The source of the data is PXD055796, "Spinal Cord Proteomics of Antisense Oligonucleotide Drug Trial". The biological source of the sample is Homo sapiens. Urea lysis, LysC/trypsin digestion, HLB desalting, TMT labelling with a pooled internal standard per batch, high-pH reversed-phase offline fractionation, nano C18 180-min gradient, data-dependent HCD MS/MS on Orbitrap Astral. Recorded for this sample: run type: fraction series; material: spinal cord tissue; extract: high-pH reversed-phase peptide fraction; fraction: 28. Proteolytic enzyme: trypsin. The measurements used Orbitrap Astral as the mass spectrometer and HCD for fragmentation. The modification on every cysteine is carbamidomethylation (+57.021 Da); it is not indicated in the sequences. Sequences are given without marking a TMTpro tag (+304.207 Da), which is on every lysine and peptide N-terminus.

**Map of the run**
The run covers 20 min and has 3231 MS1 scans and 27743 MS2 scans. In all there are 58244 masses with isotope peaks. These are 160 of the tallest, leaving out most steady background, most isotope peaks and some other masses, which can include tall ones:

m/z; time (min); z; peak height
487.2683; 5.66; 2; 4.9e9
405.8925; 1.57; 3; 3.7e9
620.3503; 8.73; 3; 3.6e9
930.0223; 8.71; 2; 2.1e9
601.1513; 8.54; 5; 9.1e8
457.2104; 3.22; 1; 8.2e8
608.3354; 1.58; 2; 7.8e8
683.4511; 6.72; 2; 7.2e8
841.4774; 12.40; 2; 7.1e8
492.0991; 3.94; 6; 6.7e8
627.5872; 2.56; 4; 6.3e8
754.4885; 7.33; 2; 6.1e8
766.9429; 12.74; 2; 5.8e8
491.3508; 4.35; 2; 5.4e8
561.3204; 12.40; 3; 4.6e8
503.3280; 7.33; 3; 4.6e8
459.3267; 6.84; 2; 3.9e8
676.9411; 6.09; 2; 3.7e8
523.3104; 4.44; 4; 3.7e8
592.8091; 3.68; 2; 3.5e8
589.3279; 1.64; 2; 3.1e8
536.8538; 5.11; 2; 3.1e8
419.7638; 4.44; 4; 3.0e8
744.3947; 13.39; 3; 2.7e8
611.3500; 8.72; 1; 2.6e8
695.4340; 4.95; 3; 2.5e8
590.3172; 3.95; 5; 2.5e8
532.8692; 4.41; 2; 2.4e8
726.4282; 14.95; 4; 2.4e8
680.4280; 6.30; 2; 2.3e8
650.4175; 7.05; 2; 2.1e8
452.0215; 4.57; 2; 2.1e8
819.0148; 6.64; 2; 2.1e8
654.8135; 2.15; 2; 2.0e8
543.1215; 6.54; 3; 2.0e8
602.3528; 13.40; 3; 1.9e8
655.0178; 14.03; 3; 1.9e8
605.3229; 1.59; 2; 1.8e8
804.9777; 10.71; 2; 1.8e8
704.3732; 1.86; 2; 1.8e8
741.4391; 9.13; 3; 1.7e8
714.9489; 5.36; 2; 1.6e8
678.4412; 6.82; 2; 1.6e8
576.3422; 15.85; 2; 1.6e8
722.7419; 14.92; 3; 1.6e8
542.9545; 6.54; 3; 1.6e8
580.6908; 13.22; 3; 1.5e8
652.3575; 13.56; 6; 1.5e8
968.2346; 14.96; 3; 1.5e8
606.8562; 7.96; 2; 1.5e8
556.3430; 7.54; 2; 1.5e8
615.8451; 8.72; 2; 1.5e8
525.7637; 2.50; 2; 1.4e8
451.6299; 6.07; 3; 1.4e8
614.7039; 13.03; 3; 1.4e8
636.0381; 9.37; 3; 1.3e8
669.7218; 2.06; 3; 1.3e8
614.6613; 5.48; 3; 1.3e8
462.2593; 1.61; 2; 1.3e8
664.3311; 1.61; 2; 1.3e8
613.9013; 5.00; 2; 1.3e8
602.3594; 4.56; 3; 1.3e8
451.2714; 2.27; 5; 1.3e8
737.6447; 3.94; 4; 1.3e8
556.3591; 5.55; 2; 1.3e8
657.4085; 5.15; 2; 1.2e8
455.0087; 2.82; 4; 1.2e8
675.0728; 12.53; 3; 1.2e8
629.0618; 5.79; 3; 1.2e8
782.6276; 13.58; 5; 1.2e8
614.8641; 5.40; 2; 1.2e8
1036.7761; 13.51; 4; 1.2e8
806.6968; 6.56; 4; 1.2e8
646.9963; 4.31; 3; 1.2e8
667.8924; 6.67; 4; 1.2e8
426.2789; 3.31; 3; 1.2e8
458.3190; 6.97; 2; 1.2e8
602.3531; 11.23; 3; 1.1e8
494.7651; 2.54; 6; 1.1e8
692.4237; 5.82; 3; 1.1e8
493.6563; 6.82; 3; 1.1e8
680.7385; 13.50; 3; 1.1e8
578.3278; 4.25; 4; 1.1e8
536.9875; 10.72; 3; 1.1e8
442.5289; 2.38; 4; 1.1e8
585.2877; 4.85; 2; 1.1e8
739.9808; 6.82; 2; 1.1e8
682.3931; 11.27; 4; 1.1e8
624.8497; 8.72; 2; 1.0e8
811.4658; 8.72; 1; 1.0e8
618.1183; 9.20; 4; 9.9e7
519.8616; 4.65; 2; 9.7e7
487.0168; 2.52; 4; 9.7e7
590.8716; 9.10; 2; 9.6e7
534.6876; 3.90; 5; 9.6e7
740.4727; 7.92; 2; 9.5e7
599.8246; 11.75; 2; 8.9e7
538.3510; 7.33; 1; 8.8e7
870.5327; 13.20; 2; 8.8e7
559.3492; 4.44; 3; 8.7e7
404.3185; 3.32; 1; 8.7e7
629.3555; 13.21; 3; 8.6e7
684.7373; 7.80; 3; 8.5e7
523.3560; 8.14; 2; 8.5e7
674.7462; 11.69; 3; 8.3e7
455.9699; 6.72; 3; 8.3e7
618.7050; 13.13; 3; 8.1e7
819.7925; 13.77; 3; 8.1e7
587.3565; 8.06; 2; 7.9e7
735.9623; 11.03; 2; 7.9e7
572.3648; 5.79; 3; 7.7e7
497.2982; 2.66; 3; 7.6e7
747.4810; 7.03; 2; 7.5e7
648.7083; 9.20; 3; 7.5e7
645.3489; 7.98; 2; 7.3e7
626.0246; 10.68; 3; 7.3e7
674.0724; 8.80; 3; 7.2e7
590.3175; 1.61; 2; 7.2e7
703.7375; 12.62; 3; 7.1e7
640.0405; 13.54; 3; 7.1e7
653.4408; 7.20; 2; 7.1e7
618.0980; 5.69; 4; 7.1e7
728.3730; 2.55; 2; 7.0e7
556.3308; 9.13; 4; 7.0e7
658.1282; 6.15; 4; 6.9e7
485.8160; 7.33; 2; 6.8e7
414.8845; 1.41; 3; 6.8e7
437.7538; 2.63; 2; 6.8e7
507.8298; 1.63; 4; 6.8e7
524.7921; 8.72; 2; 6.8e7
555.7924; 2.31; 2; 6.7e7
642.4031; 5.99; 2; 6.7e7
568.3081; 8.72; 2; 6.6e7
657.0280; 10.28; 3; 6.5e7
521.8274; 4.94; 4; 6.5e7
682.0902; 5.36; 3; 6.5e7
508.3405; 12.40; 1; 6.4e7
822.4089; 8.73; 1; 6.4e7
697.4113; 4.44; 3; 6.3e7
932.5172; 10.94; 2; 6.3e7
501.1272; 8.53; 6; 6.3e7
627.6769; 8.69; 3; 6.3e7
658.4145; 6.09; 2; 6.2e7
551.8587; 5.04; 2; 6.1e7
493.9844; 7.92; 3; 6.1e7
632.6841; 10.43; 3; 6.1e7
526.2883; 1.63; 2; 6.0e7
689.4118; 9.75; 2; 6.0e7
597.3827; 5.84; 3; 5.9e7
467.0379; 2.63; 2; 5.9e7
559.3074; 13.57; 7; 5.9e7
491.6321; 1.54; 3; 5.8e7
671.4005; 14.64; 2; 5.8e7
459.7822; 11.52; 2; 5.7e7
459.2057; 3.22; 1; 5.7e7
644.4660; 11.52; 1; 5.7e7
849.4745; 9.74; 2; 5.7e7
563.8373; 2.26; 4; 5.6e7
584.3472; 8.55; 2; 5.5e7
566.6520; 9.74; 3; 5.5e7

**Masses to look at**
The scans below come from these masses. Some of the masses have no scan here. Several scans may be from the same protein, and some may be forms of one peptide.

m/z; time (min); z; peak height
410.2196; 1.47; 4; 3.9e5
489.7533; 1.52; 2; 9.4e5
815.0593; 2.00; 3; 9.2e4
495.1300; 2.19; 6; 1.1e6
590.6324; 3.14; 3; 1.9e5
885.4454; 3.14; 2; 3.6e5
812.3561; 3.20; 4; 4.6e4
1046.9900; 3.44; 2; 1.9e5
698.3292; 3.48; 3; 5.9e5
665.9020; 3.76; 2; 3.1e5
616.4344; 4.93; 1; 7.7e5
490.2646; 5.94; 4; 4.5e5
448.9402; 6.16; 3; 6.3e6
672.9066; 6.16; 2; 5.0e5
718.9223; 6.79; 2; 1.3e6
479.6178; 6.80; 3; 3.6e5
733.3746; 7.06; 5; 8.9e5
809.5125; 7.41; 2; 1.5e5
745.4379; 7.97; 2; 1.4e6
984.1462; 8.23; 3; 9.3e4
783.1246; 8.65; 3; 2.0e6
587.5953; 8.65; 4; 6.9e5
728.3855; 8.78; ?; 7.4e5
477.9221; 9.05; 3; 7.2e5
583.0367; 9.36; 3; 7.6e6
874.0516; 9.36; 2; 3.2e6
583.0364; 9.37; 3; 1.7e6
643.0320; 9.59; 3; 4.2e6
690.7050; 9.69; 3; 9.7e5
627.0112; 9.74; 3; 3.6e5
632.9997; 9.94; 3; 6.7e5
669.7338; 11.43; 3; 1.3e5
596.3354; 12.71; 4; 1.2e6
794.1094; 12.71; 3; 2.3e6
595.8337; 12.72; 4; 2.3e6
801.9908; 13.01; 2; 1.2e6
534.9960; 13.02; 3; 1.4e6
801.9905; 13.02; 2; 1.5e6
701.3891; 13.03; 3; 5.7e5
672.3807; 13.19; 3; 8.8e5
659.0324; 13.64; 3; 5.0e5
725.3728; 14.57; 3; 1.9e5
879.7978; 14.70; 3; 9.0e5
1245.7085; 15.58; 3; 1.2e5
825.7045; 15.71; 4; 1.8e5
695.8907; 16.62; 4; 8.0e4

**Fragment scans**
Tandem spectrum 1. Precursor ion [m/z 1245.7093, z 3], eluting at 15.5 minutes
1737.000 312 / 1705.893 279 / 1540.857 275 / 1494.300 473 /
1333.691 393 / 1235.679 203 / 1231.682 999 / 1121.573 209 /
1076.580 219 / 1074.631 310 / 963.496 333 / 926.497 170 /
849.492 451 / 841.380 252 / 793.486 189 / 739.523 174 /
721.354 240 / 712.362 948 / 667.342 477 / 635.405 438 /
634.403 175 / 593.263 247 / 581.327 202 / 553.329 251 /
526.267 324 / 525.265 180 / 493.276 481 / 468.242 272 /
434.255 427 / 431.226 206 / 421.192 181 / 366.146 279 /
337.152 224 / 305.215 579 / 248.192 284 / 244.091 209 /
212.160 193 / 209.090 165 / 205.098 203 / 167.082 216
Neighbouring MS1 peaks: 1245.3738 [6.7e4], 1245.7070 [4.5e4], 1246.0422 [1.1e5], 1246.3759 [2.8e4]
Marked peaks:
635.405  y3 +PSK
1231.682  y8
434.255  b1 +E
581.327  b2 +F
712.362  b3 +M
963.496  b6 +PPG
1076.580  b7 +L
1333.691  b9 +QE
553.329  a2
493.276  int PPGLQ
525.265  int PGLQE
305.215  tag ion
526.267  int PGLQE 13C
Candidate: EFMPPGLQELIPFVKPAPIEQEPSK picked at isotope +1 90%

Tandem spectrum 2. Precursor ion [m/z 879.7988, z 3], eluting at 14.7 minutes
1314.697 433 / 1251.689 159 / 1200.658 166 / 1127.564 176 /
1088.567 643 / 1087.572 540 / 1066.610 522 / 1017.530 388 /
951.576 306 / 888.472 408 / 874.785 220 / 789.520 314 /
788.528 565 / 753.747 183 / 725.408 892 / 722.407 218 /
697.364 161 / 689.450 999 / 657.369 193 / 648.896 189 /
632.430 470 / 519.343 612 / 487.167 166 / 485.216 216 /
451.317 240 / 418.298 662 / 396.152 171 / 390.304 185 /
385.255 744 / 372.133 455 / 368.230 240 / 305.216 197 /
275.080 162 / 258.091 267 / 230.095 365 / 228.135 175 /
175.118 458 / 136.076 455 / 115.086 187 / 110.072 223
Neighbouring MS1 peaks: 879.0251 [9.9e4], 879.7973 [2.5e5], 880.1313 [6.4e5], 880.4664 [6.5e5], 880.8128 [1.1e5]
Marked peaks:
175.118  y1 +R
385.255  y3 +PL
725.408  y6 +PGW
888.472  y7 +Y
1087.572  y9 +AQ
1200.658  y10 +L
1314.697  y11 +N
418.298  b1 +I
519.343  b2 +T
632.430  b3 +I
689.450  b4 +G
788.528  b5 +V
951.576  b6 +Y
1066.610  b7 +D
368.230  y3-NH3
390.304  a1
228.135  int NL
230.095  int PC-CO
258.091  int PC
275.080  int CN
372.133  int PCN
485.216  int PCNL
136.076  Y immonium
305.216  tag ion
1088.567  y9 13C
Candidate: ITIGVYDPCNLAQYPGWPLR 99%

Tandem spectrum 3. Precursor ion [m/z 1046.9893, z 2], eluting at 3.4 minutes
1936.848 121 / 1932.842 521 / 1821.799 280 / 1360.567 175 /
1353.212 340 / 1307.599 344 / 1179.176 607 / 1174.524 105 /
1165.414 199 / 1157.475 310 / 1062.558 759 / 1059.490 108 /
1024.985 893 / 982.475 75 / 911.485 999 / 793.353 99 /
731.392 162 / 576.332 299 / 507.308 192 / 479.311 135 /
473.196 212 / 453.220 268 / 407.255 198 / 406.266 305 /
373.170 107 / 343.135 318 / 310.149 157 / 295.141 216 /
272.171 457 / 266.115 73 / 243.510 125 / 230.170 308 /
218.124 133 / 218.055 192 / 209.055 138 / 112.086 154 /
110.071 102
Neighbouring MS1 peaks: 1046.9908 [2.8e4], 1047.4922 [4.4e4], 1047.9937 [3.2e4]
Marked peaks:
272.171  y2 +PR
1059.490  y9
1174.524  y10 +D
1360.567  y12 +AD
406.266  b1 +T
507.308  b2 +T
1307.599  b9
1821.799  b14
1157.475  y10-NH3
479.311  a2
112.086  R-NH3 immonium
Candidate: TTPEADDWSNPSSEPR 90%

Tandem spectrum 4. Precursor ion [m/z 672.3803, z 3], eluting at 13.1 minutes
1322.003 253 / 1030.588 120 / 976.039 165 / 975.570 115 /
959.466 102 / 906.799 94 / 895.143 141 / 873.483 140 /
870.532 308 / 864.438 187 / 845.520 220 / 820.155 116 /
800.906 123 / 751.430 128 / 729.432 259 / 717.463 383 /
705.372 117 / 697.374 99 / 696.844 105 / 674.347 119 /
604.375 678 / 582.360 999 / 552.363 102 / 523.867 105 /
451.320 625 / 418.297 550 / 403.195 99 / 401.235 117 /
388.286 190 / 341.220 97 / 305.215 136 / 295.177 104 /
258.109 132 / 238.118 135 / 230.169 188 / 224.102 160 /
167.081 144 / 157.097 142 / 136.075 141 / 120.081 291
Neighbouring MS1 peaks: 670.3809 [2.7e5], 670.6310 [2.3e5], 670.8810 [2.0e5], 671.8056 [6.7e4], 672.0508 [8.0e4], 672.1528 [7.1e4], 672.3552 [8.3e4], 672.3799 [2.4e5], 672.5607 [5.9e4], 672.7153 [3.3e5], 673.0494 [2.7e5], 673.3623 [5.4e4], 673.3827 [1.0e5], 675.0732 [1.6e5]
Marked peaks:
451.320  y1 +K
582.360  y2 +M
729.432  y3 +F
418.297  b1 +L
604.375  b2 +W
717.463  b3 +I
845.520  b4 +Q
697.374  y10-H2O++
258.109  int QE
403.195  int PSAF
120.081  F immonium
305.215  tag ion
Candidate: LWIQEGPSAFMK 99%

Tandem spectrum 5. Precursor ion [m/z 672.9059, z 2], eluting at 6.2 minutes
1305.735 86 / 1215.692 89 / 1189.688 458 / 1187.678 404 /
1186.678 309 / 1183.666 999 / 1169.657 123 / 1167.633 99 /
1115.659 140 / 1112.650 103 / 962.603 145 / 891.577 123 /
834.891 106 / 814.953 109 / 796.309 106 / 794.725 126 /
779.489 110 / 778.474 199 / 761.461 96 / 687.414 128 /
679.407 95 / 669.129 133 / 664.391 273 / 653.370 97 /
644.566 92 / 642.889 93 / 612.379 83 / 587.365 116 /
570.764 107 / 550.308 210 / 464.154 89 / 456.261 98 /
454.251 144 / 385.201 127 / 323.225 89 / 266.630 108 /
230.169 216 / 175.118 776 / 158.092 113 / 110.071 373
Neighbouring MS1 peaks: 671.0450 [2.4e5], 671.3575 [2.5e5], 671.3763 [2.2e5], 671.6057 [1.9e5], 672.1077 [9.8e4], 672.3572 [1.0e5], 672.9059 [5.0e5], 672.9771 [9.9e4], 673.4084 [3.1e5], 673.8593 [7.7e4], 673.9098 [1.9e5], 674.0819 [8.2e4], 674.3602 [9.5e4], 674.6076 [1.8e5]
Marked peaks:
175.118  y1 +R
454.251  y4 +AAH
779.489  y7 +LVL
679.407  b3 +NFL
778.474  b4 +V
962.603  b6 +LA
158.092  y1-NH3
550.308  y5-NH3
761.461  b4-NH3
664.391  prec-NH3++
110.071  H immonium
Candidate: NFLVLAAHR 99%

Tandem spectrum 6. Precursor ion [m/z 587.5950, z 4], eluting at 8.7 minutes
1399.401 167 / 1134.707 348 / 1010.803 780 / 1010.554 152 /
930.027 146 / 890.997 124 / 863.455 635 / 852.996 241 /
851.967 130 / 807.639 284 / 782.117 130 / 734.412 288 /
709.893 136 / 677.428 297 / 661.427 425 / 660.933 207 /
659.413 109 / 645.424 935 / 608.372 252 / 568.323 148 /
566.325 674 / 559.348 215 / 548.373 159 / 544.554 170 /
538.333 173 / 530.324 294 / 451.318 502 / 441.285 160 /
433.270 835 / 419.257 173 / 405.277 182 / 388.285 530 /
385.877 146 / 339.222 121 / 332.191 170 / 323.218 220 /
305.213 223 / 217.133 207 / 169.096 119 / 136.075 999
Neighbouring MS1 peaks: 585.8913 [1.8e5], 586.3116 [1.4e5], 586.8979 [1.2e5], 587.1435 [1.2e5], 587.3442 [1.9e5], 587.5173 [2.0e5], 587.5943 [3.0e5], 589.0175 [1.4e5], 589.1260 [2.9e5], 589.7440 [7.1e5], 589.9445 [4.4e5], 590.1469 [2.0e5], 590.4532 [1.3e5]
Marked peaks:
451.318  y1 +K
548.373  y2 +P
645.424  y3 +P
323.218  y3++
661.427  y6++ +PFK
441.285  y6+++
419.257  b1 +N
566.325  b2 +F
734.412  b4 +PA
863.455  b5 +E
851.967  b9++
538.333  a2
169.096  int PA
677.428  int PFK
136.075  Y immonium
305.213  tag ion
Candidate: NFPAEYPFKPPK 99%

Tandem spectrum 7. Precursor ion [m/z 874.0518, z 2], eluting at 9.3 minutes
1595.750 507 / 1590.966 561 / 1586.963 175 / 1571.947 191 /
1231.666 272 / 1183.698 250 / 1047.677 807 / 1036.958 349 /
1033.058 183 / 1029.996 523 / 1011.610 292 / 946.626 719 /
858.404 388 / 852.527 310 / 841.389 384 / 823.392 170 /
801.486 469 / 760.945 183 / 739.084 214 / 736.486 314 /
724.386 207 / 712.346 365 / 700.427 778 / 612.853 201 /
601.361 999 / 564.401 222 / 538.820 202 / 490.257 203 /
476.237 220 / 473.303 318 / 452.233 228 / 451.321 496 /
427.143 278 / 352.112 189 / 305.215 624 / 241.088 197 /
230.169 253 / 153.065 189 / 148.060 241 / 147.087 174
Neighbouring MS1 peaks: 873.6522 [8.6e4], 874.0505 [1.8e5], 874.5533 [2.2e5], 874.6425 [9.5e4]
Marked peaks:
451.321  y1 +K
564.401  y2 +L
736.486  y4 +TA
946.626  y6 +PL
1047.677  y7 +T
473.303  b2 +PA
601.361  b3 +Q
700.427  b4 +V
801.486  b5 +T
1011.610  b7 +PL
1183.698  b9 +TA
305.215  tag ion
Candidate: PAQVTPLTALK 99%

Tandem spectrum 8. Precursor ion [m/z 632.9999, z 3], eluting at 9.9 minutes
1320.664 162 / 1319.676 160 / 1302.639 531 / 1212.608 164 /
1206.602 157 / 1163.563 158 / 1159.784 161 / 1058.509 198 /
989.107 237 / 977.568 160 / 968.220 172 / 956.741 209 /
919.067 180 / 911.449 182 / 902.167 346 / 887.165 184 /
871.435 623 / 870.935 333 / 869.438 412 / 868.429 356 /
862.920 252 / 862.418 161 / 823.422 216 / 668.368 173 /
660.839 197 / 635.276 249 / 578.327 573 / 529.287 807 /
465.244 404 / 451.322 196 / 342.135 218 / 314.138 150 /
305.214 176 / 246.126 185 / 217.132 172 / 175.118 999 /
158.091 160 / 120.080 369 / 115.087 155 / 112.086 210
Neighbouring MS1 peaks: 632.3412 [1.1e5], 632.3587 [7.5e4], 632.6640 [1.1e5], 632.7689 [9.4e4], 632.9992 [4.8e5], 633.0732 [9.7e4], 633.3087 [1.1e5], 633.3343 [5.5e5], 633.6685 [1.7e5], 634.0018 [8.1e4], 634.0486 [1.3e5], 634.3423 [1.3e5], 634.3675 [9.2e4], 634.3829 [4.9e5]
Marked peaks:
175.118  y1 +R
529.287  y4 +PWA
1319.676  y10
465.244  b1 +C
578.327  b2 +L
1212.608  b7
158.091  y1-NH3
668.368  y5-NH3
911.449  y7-NH3
1058.509  y8-NH3
1302.639  y10-NH3
635.276  int PFFQD
112.086  R-NH3 immonium
120.080  F immonium
305.214  tag ion
Candidate: CLPFFQDRPWAR 90%

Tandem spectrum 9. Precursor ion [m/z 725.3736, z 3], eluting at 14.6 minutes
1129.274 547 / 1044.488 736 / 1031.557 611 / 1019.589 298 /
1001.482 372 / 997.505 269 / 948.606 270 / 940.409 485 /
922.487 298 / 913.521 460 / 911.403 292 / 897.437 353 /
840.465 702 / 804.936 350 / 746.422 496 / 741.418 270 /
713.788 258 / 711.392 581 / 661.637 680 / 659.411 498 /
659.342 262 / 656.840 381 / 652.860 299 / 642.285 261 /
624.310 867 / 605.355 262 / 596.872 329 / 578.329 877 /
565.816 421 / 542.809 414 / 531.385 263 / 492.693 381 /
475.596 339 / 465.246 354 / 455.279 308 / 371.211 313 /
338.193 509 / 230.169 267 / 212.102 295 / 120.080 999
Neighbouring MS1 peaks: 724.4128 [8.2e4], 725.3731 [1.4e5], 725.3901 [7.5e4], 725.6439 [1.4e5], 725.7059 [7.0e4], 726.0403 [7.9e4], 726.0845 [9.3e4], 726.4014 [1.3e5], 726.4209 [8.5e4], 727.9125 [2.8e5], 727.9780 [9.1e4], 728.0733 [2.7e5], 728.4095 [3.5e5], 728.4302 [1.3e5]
Marked peaks:
624.310  y5
897.437  y7 +CI
1044.488  y8 +F
465.246  b1 +C
578.329  b2 +L
746.422  b4 +PA
1031.557  b7 +LGD
120.080  F immonium
Candidate: CLPALGDVFCIAQSYR 90%

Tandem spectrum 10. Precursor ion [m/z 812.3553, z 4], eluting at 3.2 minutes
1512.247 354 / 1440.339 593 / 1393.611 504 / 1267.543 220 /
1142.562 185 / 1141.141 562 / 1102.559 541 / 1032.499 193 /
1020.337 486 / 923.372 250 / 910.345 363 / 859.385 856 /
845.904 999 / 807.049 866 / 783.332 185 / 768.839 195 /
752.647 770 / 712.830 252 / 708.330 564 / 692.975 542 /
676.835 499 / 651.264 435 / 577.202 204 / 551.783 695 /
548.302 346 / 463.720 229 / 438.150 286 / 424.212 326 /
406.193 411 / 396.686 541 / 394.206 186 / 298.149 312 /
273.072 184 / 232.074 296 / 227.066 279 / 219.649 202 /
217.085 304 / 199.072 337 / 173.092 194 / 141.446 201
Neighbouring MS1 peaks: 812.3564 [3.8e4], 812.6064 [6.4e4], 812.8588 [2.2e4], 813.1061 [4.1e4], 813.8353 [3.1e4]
Marked peaks:
1102.559  y7
551.783  y7++
845.904  y13++
548.302  b3 +GAD
708.330  b4 +C
1267.543  b9
Candidate: GADCTEDVDECAMANSNPCEHAGK 60%

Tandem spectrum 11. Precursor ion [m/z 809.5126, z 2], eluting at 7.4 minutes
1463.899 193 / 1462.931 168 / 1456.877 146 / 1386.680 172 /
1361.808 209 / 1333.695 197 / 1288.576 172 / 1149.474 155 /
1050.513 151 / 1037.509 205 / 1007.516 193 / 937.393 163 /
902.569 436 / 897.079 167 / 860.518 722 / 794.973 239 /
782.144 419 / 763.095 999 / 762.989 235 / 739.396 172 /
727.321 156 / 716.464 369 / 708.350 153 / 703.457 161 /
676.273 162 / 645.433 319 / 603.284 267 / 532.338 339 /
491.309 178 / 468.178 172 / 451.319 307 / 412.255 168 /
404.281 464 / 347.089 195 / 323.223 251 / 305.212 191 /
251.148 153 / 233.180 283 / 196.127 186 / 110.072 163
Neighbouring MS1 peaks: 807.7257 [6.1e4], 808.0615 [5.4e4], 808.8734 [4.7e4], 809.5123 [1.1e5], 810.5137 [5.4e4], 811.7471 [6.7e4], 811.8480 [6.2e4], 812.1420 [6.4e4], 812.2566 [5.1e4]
Marked peaks:
451.319  y1 +K
716.464  y4 +PPA
860.518  y6 +SG
404.281  b1 +V
532.338  b2 +Q
645.433  b3 +L
902.569  b6 +ISG
305.212  tag ion
Candidate: VQLISGPPAK 99%

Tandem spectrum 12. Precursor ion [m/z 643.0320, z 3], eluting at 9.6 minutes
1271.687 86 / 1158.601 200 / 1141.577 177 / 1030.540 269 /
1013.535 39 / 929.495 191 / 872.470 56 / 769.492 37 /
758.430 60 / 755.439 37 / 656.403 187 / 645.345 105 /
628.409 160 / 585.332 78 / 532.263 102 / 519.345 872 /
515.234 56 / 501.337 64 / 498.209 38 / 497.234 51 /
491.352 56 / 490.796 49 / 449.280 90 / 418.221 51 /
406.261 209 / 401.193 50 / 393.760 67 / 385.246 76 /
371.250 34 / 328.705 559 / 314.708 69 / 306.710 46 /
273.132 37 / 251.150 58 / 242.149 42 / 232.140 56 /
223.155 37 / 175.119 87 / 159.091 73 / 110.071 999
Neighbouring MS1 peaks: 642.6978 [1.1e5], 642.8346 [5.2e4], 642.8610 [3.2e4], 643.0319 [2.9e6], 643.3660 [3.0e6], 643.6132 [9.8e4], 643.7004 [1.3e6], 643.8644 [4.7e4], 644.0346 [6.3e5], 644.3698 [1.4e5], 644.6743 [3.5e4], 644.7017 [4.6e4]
Marked peaks:
175.119  y1 +R
232.140  y2 +G
418.221  y3 +W
532.263  y4 +N
645.345  y5 +L
758.430  y6 +L
872.470  y7 +N
929.495  y8 +G
1030.540  y9 +T
1158.601  y10 +Q
1271.687  y11 +L
406.261  b1 +T
519.345  b2 +L
656.403  b3 +H
328.705  b3++
769.492  b4 +L
385.246  b4++
449.280  b5++ +Q
585.332  b8++ +TGN
755.439  b11++ +LLN
401.193  y3-NH3
515.234  y4-NH3
1141.577  y10-NH3
501.337  b2-H2O
490.796  b6-H2O++
491.352  a2
628.409  a3
223.155  int LH-CO
242.149  int LQ
251.150  int LH
110.071  H immonium
159.091  W immonium
Candidate: TLHLQTGNLLNWGR 99%

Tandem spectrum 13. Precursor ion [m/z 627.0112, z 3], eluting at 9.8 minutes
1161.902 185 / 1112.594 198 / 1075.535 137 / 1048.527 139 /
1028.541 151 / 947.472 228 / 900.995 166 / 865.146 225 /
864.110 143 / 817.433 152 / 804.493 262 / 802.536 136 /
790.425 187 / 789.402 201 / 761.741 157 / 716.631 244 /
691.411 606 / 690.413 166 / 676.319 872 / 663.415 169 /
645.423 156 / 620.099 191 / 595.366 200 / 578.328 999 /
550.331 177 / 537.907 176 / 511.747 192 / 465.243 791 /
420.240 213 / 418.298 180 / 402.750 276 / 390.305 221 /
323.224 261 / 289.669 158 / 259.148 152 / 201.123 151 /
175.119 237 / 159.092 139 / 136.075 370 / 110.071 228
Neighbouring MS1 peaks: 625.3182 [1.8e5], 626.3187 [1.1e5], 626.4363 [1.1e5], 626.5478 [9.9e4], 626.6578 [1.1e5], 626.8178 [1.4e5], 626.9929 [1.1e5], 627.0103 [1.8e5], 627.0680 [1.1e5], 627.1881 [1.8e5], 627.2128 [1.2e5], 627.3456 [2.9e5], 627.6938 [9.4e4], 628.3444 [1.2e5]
Marked peaks:
175.119  y1 +R
676.319  y6
789.402  y7 +L
947.472  y9 +GT
1075.535  y11 +GA
465.243  b1 +C
578.328  b2 +L
691.411  b3 +L
804.493  b4 +L
550.331  a2
663.415  a3
Candidate: CLLLGAGTLGCNVAR 99%

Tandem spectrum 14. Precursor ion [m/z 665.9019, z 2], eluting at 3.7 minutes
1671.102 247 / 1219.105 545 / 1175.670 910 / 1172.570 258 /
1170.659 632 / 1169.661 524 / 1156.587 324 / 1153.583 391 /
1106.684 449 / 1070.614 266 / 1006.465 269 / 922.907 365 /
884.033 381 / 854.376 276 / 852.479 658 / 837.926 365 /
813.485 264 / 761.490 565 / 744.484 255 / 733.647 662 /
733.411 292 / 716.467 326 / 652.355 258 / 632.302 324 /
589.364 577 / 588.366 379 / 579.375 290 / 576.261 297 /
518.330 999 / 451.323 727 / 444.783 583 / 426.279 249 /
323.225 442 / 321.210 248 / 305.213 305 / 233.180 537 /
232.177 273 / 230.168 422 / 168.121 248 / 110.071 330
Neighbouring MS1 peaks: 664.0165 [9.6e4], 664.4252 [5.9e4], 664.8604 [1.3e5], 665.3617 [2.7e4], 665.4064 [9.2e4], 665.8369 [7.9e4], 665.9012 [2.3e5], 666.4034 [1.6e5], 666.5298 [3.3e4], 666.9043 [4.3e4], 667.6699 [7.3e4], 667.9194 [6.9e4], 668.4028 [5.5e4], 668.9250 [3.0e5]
Marked peaks:
451.323  y1 +K
813.485  y5
518.330  b3 +GGV
589.364  b4 +A
733.411  b6 +SG
Candidate: GGVASGFK 95%

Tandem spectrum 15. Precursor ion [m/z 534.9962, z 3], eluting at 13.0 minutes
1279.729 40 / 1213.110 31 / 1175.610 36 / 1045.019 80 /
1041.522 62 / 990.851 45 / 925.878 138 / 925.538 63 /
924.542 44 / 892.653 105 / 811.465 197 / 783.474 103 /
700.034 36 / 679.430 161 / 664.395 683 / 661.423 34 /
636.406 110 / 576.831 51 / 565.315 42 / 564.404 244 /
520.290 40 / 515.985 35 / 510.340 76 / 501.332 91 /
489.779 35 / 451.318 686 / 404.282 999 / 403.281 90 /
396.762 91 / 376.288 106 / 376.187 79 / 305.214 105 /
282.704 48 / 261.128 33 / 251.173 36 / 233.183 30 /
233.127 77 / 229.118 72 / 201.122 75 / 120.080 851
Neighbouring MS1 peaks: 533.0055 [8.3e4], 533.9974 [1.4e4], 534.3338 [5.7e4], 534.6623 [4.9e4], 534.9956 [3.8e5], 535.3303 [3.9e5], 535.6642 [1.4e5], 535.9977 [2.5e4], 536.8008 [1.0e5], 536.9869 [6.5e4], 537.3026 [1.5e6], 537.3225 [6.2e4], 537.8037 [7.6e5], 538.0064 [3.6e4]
Marked peaks:
451.318  y1 +K
564.404  y2 +L
282.704  y2++
679.430  y3 +D
396.762  y4++ +I
404.282  b1 +V
501.332  b2 +P
664.395  b3 +Y
811.465  b4 +F
924.542  b5 +I
661.423  y3-H2O
376.288  a1
636.406  a3
783.474  a4
201.122  int ID-CO
229.118  int ID
376.187  int FID
120.080  F immonium
305.214  tag ion
Candidate: VPYFIDLK 99%

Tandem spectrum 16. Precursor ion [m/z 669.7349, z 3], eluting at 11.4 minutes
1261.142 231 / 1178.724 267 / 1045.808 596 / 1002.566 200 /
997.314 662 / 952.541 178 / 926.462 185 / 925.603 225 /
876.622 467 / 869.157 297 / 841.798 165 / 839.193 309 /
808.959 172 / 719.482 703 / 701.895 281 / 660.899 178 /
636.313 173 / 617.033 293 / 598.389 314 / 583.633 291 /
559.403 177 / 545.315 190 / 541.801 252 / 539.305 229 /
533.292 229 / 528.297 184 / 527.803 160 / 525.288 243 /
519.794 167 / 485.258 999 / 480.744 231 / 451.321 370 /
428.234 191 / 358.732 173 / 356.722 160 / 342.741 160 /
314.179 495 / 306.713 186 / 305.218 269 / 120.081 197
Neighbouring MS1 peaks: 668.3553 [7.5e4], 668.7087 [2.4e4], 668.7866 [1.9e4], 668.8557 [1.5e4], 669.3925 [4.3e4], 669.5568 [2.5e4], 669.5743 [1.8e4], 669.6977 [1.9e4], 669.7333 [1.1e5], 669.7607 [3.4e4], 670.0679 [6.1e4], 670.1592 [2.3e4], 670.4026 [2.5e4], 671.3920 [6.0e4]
Marked peaks:
451.321  y1 +K
598.389  y2 +F
925.603  y5 +ITI
314.179  b3++ +ANH
428.234  b5++ +LD
485.258  b6++ +N
541.801  b7++ +I
533.292  b7-NH3++
120.081  F immonium
Candidate: ANHLDNIITIFK 98%

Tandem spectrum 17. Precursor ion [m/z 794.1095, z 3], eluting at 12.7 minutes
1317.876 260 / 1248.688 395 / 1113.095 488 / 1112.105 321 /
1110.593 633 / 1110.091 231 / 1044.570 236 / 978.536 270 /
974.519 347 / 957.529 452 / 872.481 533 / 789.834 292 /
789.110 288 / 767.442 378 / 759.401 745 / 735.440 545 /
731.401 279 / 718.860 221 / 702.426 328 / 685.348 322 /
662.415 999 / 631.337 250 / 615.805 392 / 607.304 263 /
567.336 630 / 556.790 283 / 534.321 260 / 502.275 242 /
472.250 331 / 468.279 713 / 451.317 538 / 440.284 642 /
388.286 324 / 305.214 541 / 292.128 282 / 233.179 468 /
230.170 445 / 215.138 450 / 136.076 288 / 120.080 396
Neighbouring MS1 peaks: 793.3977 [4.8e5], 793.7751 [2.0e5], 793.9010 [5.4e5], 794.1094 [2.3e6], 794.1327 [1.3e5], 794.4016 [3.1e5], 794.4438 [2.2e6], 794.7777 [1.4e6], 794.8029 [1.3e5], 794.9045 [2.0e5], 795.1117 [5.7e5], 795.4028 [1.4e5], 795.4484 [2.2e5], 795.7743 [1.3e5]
Marked peaks:
451.317  y1 +K
662.415  y3 +PN
567.336  y7++
1248.688  y8 +D
468.279  b1 +Y
631.337  b2 +Y
759.401  b3 +Q
872.481  b4 +L
440.284  a1
731.401  a3
472.250  int DSLR
120.080  F immonium
136.076  Y immonium
305.214  tag ion
Candidate: YYQLFLDSLRDPNK 99%

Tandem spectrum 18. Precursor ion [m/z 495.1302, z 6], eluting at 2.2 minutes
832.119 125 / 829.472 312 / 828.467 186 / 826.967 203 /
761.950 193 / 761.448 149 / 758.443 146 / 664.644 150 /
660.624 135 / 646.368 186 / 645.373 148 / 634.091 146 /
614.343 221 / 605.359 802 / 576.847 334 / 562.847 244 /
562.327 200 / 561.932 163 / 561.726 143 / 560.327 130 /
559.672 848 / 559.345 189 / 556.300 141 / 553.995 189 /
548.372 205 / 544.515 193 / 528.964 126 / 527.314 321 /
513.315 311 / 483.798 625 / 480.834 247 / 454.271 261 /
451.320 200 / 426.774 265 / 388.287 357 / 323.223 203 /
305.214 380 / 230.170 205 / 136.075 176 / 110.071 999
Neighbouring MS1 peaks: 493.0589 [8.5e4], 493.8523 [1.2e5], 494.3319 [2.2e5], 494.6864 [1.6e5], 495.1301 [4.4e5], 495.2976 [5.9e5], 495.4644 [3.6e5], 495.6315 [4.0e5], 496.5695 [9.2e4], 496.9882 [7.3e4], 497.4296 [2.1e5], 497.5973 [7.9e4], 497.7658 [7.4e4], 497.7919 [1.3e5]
Marked peaks:
451.320  y1 +K
548.372  y2 +P
559.672  y8+++
605.359  y9+++ +H
426.774  b2++ +KD
483.798  b3++ +N
527.314  b4++ +S
576.847  b5++ +V
645.373  b6++ +H
110.071  H immonium
305.214  tag ion
Candidate: KDNSVHWERPQKPK 99%

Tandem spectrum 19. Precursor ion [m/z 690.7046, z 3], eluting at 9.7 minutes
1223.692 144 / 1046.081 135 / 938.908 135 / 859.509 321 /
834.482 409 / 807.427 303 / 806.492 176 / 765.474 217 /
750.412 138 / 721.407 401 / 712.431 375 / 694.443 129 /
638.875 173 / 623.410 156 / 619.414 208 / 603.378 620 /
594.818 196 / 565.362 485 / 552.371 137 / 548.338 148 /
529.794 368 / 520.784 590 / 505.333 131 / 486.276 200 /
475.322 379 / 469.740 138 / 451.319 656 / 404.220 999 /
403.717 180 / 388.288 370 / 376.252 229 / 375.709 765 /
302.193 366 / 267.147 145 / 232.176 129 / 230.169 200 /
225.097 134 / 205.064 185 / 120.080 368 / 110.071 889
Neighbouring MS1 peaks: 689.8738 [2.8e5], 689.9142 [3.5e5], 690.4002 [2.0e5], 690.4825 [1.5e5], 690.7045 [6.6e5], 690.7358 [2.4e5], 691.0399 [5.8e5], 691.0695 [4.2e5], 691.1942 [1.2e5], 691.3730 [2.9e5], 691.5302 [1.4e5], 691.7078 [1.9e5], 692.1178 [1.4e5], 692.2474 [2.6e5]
Marked peaks:
451.319  y1 +K
565.362  y2 +N
712.431  y3 +F
859.509  y4 +F
376.252  b1 +A
475.322  b2 +V
603.378  b3 +Q
750.412  b4 +M(+15.99)
807.427  b5 +G
548.338  y2-NH3
120.080  F immonium
Candidate: AVQM(+15.99)GMSSVFFNK 99%

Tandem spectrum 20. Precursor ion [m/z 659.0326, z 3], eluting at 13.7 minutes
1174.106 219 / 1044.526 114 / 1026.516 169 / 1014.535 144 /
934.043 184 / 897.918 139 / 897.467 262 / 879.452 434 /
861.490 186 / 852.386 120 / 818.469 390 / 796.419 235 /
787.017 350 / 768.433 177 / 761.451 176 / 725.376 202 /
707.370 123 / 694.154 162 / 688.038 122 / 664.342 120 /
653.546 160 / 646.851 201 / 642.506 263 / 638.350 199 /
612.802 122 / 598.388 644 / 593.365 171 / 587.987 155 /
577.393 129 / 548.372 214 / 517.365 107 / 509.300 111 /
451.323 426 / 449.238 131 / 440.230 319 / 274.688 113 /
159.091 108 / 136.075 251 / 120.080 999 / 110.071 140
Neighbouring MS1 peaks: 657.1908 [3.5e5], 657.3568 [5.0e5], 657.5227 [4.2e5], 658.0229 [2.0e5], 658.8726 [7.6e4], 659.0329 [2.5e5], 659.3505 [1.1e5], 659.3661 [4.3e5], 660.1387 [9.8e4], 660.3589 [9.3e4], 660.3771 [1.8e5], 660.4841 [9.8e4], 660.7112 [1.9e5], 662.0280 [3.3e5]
Marked peaks:
451.323  y1 +K
598.388  y2 +F
761.451  y3 +Y
818.469  y4 +G
509.300  b2 +GF
638.350  b3 +E
725.376  b4 +S
796.419  b5 +A
897.467  b6 +T
1044.526  b7 +F
707.370  b4-H2O
879.452  b6-H2O
1026.516  b7-H2O
120.080  F immonium
136.075  Y immonium
Candidate: GFESATFLGYFK 99%

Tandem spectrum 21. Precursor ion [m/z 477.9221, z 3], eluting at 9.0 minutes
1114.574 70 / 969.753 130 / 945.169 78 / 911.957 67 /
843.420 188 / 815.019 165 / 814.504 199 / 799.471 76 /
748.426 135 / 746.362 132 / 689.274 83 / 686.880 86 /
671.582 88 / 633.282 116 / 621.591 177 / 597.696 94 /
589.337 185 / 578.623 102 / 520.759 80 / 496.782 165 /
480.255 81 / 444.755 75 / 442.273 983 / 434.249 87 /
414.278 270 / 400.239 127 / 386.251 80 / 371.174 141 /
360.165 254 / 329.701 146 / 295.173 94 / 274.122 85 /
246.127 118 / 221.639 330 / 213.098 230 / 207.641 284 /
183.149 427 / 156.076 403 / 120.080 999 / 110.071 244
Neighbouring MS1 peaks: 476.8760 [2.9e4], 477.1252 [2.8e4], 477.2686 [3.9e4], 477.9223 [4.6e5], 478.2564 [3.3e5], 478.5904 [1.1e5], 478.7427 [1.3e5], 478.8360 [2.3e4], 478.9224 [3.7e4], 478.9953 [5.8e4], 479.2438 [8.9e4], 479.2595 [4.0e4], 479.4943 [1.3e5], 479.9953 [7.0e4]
Marked peaks:
156.076  y1 +H
213.098  y2 +G
360.165  y3 +F
633.282  y5 +CI
746.362  y6 +I
843.420  y7 +P
442.273  b1 +H
221.639  b1++
589.337  b2 +F
295.173  b2++
799.471  b4 +PI
400.239  b4++
480.255  b5++ +C
414.278  a1
246.127  int IC-CO
274.122  int IC
371.174  int PIC
110.071  H immonium
120.080  F immonium
Candidate: HFPICIFGH 99%

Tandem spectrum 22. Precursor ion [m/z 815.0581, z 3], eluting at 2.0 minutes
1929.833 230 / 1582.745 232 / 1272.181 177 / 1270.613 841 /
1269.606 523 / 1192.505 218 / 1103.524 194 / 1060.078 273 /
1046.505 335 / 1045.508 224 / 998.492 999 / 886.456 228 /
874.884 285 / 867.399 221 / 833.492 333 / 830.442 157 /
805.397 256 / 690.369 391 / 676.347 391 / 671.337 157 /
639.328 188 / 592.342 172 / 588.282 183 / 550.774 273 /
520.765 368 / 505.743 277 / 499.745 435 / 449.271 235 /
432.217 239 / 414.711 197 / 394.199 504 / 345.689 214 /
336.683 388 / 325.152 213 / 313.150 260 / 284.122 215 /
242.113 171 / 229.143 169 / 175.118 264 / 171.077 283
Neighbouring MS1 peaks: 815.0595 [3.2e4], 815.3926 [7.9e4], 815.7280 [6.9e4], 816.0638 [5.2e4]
Marked peaks:
175.118  y1 +R
639.328  y7
1269.606  y13
690.369  b5
1270.613  y13 13C
Candidate: AAADGGGPGGASVGTEEDGGGVGHR picked at isotope +1 60%; alternatively PQASAASSSATTGGSTSDSAQGGR 10%

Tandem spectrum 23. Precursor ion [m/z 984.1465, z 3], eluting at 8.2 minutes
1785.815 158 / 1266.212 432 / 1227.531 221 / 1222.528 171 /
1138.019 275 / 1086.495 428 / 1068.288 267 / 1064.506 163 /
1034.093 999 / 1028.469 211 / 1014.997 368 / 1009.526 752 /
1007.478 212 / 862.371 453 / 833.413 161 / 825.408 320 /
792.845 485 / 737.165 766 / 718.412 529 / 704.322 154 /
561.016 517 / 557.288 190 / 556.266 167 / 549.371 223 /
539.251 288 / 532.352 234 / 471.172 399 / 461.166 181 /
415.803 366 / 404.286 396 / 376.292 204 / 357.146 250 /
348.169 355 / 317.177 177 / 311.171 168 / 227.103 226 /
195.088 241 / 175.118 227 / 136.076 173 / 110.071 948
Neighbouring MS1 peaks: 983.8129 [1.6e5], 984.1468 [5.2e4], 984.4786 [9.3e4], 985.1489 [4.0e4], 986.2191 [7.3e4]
Marked peaks:
175.118  y1 +R
404.286  b1 +V
532.352  b2 +Q
718.412  b4 +AD
1009.526  b6 +QY
1014.997  b15++
1138.019  b17++ +MD
376.292  a1
471.172  int PEED
110.071  H immonium
136.076  Y immonium
Candidate: VQADQYIPEEDIHGEMDTIERR picked at isotope +2 65%

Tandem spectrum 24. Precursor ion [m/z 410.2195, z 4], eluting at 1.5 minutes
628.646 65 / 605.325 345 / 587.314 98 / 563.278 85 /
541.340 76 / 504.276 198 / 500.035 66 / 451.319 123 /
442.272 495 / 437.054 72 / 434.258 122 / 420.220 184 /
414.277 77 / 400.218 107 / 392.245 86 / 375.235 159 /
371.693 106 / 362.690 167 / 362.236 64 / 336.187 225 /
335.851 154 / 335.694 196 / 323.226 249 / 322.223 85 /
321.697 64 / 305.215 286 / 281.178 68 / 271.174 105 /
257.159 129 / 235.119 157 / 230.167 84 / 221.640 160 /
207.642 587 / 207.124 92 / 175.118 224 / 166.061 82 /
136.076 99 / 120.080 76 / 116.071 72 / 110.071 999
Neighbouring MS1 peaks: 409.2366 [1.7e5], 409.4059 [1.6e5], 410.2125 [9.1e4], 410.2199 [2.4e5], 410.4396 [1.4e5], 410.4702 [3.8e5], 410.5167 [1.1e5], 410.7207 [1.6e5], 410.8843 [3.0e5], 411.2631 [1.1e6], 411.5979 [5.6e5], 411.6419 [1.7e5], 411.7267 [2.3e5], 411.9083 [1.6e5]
Marked peaks:
175.118  y1 +R
375.235  y3 +TV
504.276  y4 +E
605.325  y5 +T
371.693  y6++ +H
420.220  y7++ +P
442.272  b1 +H
221.640  b1++
541.340  b2 +V
271.174  b2++
335.694  b3++ +E
400.218  b4++ +E
257.159  y2-NH3
587.314  y5-H2O
362.690  y6-H2O++
414.277  a1
207.124  int PH-CO
235.119  int PH
110.071  H immonium
305.215  tag ion
Candidate: HVEEPHTETVR 99%

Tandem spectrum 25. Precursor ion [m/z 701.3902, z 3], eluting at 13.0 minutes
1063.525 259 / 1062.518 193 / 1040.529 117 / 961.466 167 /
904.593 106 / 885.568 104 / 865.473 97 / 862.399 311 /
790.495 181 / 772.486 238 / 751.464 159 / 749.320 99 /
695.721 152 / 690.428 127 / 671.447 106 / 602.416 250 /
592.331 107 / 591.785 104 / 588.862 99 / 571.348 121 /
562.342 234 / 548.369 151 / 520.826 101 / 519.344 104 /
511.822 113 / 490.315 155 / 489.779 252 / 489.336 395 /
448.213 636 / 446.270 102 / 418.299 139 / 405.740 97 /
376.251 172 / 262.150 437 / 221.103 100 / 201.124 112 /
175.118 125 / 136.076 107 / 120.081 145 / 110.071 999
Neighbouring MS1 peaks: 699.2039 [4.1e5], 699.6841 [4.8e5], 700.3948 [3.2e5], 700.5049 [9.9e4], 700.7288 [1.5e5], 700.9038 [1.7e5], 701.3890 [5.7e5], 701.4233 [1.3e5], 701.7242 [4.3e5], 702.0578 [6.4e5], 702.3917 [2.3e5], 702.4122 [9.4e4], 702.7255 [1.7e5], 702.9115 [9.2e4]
Marked peaks:
175.118  y1 +R
262.150  y2 +S
448.213  y4 +GE
749.320  y6 +WD
862.399  y7 +L
961.466  y8 +V
1062.518  y9 +T
376.251  b1 +A
489.336  b2 +L
602.416  b3 +L
790.495  b5 +ST
520.826  b7++ +LH
571.348  b8++ +T
591.785  y10-NH3++
671.447  b4-H2O
772.486  b5-H2O
885.568  b6-H2O
511.822  b7-H2O++
562.342  b8-H2O++
695.721  prec-NH3+++
201.124  int LS
110.071  H immonium
Candidate: ALLSTLHTVLWDGESR 99%

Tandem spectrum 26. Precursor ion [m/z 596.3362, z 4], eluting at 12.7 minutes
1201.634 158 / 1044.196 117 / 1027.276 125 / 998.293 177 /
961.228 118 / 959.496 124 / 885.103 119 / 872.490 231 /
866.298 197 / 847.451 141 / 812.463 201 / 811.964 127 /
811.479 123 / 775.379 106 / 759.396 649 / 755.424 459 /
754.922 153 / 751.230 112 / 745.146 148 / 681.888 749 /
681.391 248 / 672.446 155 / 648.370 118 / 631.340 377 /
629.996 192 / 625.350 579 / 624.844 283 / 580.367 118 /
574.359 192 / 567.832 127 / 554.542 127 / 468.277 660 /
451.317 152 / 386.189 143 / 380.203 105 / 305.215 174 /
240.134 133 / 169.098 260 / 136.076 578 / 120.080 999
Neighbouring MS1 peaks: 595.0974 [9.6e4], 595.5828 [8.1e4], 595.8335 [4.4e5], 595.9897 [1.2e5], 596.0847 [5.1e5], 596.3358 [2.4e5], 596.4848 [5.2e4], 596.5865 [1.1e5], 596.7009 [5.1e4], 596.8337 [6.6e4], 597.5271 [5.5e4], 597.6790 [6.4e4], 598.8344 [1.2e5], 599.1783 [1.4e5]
Marked peaks:
451.317  y1 +K
624.844  y8++
681.391  y9++ +L
754.922  y10++ +F
468.277  b1 +Y
631.340  b2 +Y
759.396  b3 +Q
872.490  b4 +L
120.080  F immonium
136.076  Y immonium
305.215  tag ion
625.350  y8++ 13C
681.888  y9++ 13C
755.424  y10++ 13C
Candidate: YYQLFLDSLRDPNK picked at isotope +2 99%

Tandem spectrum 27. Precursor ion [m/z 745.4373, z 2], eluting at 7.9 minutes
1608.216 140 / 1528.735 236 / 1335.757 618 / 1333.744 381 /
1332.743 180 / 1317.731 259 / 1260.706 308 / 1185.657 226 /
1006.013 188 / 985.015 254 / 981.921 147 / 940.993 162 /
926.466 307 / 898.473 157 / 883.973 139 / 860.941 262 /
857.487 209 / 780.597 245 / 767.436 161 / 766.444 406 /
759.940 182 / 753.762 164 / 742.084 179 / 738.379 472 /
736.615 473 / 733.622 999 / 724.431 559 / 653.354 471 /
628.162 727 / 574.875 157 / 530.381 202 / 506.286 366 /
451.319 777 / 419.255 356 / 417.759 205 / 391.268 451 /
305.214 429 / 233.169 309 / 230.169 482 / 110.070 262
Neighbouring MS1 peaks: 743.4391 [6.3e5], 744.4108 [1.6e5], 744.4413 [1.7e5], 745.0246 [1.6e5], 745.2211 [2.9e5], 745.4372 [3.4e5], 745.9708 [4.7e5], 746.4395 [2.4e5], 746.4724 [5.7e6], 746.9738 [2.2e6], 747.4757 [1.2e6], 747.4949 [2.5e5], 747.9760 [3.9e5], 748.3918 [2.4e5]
Marked peaks:
451.319  y1 +K
724.431  y3 +CL
419.255  b1 +N
506.286  b2 +S
653.354  b3 +F
766.444  b4 +I
926.466  b5 +C
898.473  a5
305.214  tag ion
Candidate: NSFICLK 99%

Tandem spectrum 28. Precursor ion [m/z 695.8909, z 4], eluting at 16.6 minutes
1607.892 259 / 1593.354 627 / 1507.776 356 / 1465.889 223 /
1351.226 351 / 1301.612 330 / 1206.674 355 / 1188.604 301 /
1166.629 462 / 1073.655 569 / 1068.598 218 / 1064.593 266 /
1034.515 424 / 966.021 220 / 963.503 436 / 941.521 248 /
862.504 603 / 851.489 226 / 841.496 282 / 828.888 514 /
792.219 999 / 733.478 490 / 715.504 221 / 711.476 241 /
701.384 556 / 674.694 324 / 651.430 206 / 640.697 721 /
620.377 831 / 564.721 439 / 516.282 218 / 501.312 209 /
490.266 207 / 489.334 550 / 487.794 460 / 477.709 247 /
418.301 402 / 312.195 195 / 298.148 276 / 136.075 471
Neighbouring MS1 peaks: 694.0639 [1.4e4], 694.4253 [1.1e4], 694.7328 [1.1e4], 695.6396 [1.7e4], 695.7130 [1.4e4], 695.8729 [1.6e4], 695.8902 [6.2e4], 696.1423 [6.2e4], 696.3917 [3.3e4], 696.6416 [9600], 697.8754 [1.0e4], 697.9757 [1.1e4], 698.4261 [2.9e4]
Marked peaks:
501.312  y4
1068.598  y8
1507.776  y12
418.301  b1 +I
489.334  b2 +A
620.377  b3 +M
862.504  b5 +LE
136.075  Y immonium
Candidate: IAMLEPLTVDLNPQYYLLVNR picked at isotope +1 85%

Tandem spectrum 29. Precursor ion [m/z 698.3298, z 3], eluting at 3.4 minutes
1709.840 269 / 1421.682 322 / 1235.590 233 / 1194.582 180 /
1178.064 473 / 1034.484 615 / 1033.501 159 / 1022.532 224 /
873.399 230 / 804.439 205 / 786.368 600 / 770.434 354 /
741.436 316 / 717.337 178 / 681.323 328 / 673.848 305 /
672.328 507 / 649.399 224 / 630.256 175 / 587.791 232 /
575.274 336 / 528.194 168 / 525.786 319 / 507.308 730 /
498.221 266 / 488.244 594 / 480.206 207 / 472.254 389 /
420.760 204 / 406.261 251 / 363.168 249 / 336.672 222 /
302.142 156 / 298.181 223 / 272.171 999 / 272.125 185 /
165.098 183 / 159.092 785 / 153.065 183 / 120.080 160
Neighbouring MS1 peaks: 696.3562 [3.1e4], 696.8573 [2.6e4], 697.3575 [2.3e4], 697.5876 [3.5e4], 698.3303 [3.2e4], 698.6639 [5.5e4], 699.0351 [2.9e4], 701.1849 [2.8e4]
The same neutral mass as scan 3, in a different charge state and at about the same time. The peaks in common include scan 3's b1, b2 and y2.
Marked peaks:
272.171  y2 +PR
488.244  y4 +SE
575.274  y5 +S
672.328  y6 +P
336.672  y6++
786.368  y7 +N
873.399  y8 +S
406.261  b1 +T
507.308  b2 +T
804.439  b5 +PEA
1034.484  b7 +DD
272.125  int PSS
528.194  int PEADD
159.092  W immonium
Candidate: TTPEADDWSNPSSEPR 99%

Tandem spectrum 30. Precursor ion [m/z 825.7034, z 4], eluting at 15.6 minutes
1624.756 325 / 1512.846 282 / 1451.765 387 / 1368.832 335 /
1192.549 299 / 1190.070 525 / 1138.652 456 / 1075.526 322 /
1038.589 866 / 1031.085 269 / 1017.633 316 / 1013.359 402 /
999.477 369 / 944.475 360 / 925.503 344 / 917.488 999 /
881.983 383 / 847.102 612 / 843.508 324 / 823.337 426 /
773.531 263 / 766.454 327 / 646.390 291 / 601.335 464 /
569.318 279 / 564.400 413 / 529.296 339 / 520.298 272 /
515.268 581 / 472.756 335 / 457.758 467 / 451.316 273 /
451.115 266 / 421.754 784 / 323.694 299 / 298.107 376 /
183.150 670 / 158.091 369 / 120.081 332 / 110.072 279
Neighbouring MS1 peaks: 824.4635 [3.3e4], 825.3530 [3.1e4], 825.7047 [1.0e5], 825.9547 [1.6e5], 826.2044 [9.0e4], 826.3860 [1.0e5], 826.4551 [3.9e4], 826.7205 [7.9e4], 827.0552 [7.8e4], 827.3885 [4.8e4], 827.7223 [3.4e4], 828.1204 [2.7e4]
Marked peaks:
601.335  y5
1038.589  y9
646.390  b3 +LNN
881.983  b12++
917.488  b13++ +A
158.091  y1-NH3
843.508  b5-NH3
110.072  H immonium
120.081  F immonium
Candidate: LNNLTFLYLDHNALESVPLNLPESLR 60%

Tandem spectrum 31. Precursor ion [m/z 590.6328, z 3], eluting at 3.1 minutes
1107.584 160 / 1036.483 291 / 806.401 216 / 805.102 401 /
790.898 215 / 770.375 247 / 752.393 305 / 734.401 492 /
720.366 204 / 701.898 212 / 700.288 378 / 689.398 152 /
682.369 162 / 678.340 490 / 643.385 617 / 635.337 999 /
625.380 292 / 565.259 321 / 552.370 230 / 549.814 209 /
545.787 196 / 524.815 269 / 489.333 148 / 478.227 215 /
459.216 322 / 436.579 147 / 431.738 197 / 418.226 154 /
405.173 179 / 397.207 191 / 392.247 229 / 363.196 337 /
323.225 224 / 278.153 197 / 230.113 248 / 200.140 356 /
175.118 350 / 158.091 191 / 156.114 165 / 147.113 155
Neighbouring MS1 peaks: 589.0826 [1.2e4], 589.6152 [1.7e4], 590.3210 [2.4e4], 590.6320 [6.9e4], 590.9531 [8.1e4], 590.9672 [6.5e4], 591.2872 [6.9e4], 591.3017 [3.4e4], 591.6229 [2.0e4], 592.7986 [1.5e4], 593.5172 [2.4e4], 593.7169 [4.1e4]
Marked peaks:
175.118  y1 +R
363.196  y3 +ST
478.227  y4 +D
565.259  y5 +S
678.340  y6 +I
1036.483  y9 +TQE
392.247  b1 +S
635.337  b3 +NE
734.401  b4 +V
158.091  y1-NH3
459.216  y8-H2O++
Candidate: SNEVTQEISDSTR 98%

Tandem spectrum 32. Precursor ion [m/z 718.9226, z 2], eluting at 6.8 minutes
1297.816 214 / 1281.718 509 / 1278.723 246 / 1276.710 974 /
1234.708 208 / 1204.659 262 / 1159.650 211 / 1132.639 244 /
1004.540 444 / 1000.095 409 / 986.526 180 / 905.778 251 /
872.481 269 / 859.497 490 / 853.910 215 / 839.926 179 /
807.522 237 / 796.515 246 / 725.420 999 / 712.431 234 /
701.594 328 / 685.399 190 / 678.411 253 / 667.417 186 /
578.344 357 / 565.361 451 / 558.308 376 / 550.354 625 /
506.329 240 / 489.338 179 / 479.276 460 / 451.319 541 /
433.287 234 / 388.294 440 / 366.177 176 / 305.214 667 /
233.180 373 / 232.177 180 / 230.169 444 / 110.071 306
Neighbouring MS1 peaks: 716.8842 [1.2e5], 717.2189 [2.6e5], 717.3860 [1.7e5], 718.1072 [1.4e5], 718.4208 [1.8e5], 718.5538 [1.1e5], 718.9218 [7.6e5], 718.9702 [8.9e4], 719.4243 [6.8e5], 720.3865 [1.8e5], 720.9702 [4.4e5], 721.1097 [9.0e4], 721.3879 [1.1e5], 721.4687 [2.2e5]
Compared with scan 19, this peptide measures about 633.26 Da lighter. Shared peaks include that scan's y1, y2, y3 and y4.
Marked peaks:
451.319  y1 +K
565.361  y2 +N
712.431  y3 +F
859.497  y4 +F
479.276  b2 +SS
578.344  b3 +V
725.420  b4 +F
872.481  b5 +F
986.526  b6 +N
550.354  a3
305.214  tag ion
Candidate: SSVFFNK 98%

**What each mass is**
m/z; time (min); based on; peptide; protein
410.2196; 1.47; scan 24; HVEEPHTETVR; A2M
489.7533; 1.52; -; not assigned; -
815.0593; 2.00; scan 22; AAADGGGPGGASVGTEEDGGGVGHR picked at isotope +1 (uncertain); SMCHD1, if the peptide is right
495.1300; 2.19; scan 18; KDNSVHWERPQKPK; A2M
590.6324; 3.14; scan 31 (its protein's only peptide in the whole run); SNEVTQEISDSTR; MAP4K3 (rests on one peptide)
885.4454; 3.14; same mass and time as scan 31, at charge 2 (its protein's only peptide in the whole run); SNEVTQEISDSTR; MAP4K3 (rests on one peptide)
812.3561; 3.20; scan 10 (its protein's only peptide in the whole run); GADCTEDVDECAMANSNPCEHAGK (uncertain); NOTCH2, if the peptide is right (rests on one peptide)
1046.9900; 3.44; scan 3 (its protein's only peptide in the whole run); TTPEADDWSNPSSEPR; PDK3 (rests on one peptide)
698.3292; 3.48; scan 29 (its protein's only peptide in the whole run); TTPEADDWSNPSSEPR; PDK3 (rests on one peptide)
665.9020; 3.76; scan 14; GGVASGFK; GSN
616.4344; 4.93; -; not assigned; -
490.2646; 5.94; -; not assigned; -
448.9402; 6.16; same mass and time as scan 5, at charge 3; NFLVLAAHR; ATG7
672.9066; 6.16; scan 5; NFLVLAAHR; ATG7
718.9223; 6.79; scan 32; SSVFFNK; ALDH1L1 (or a close relative)
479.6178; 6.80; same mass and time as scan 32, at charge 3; SSVFFNK; ALDH1L1 (or a close relative)
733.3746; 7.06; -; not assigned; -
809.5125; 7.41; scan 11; VQLISGPPAK; SMCHD1
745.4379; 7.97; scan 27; NSFICLK; OGN
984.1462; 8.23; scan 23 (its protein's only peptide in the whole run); VQADQYIPEEDIHGEMDTIERR picked at isotope +2 (uncertain); MICALL1, if the peptide is right (rests on one peptide)
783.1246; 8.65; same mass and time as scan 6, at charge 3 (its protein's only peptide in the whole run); NFPAEYPFKPPK; UBE2L3 (rests on one peptide)
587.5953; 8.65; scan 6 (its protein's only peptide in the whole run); NFPAEYPFKPPK; UBE2L3 (rests on one peptide)
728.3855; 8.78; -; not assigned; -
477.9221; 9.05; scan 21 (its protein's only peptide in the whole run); HFPICIFGH; PACS2 (rests on one peptide)
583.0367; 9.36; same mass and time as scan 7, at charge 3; PAQVTPLTALK; ALDH1L1 (or a close relative)
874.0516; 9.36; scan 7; PAQVTPLTALK; ALDH1L1 (or a close relative)
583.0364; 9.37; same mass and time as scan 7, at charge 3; PAQVTPLTALK; ALDH1L1 (or a close relative)
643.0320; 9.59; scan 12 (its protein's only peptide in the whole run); TLHLQTGNLLNWGR; GCLM (rests on one peptide)
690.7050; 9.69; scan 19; AVQM(+15.99)GMSSVFFNK; ALDH1L1
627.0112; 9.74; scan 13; CLLLGAGTLGCNVAR; ATG7
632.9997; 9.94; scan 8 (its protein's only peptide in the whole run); CLPFFQDRPWAR; LAMC3 (rests on one peptide)
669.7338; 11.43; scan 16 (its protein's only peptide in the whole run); ANHLDNIITIFK; PRMT8 (rests on one peptide)
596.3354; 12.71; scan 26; YYQLFLDSLRDPNK picked at isotope +2; KIFBP
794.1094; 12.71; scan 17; YYQLFLDSLRDPNK; KIFBP
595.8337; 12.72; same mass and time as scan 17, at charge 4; YYQLFLDSLRDPNK; KIFBP
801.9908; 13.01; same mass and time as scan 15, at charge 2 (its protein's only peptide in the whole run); VPYFIDLK; ABHD12 (rests on one peptide)
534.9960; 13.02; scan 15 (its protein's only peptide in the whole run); VPYFIDLK; ABHD12 (rests on one peptide)
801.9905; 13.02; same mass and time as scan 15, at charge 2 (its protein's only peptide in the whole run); VPYFIDLK; ABHD12 (rests on one peptide)
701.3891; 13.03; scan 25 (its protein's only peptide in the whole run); ALLSTLHTVLWDGESR; GAK (rests on one peptide)
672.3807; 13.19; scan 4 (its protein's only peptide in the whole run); LWIQEGPSAFMK; SLC25A18 (rests on one peptide)
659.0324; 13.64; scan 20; GFESATFLGYFK; GSN
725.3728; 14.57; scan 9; CLPALGDVFCIAQSYR; NARS1
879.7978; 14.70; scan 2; ITIGVYDPCNLAQYPGWPLR; ATG7
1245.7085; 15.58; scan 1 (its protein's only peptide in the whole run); EFMPPGLQELIPFVKPAPIEQEPSK picked at isotope +1; SARS1 (rests on one peptide)
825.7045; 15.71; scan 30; LNNLTFLYLDHNALESVPLNLPESLR (uncertain); OGN, if the peptide is right
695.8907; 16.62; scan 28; IAMLEPLTVDLNPQYYLLVNR picked at isotope +1; KIFBP

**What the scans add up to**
- Scans 2, 5 and 13: 3 peptides of Ubiquitin-like modifier-activating enzyme ATG7 (ATG7, O95352). These scans cover residues 227-255 and 358-372 of its 703 residues.
- Scans 7, 19 and 32: 3 peptides of Cytosolic 10-formyltetrahydrofolate dehydrogenase (ALDH1L1, O75891). These scans cover residues 598-608 and 691-703 of its 902 residues. 2 of the peptides could also come from a close relative.
- Scans 14 and 20: 2 peptides of Gelsolin (GSN, P06396). These scans cover residues 151-162 and 170-177 of its 782 residues.
- Scans 17, 26 and 28: 2 peptides of KIF-binding protein (KIFBP, Q96EK5). These scans cover residues 451-471 and 516-529 of its 621 residues.
- Scans 18 and 24: 2 peptides of Alpha-2-macroglobulin (A2M, P01023). These scans cover residues 722-732 and 1177-1190 of its 1474 residues.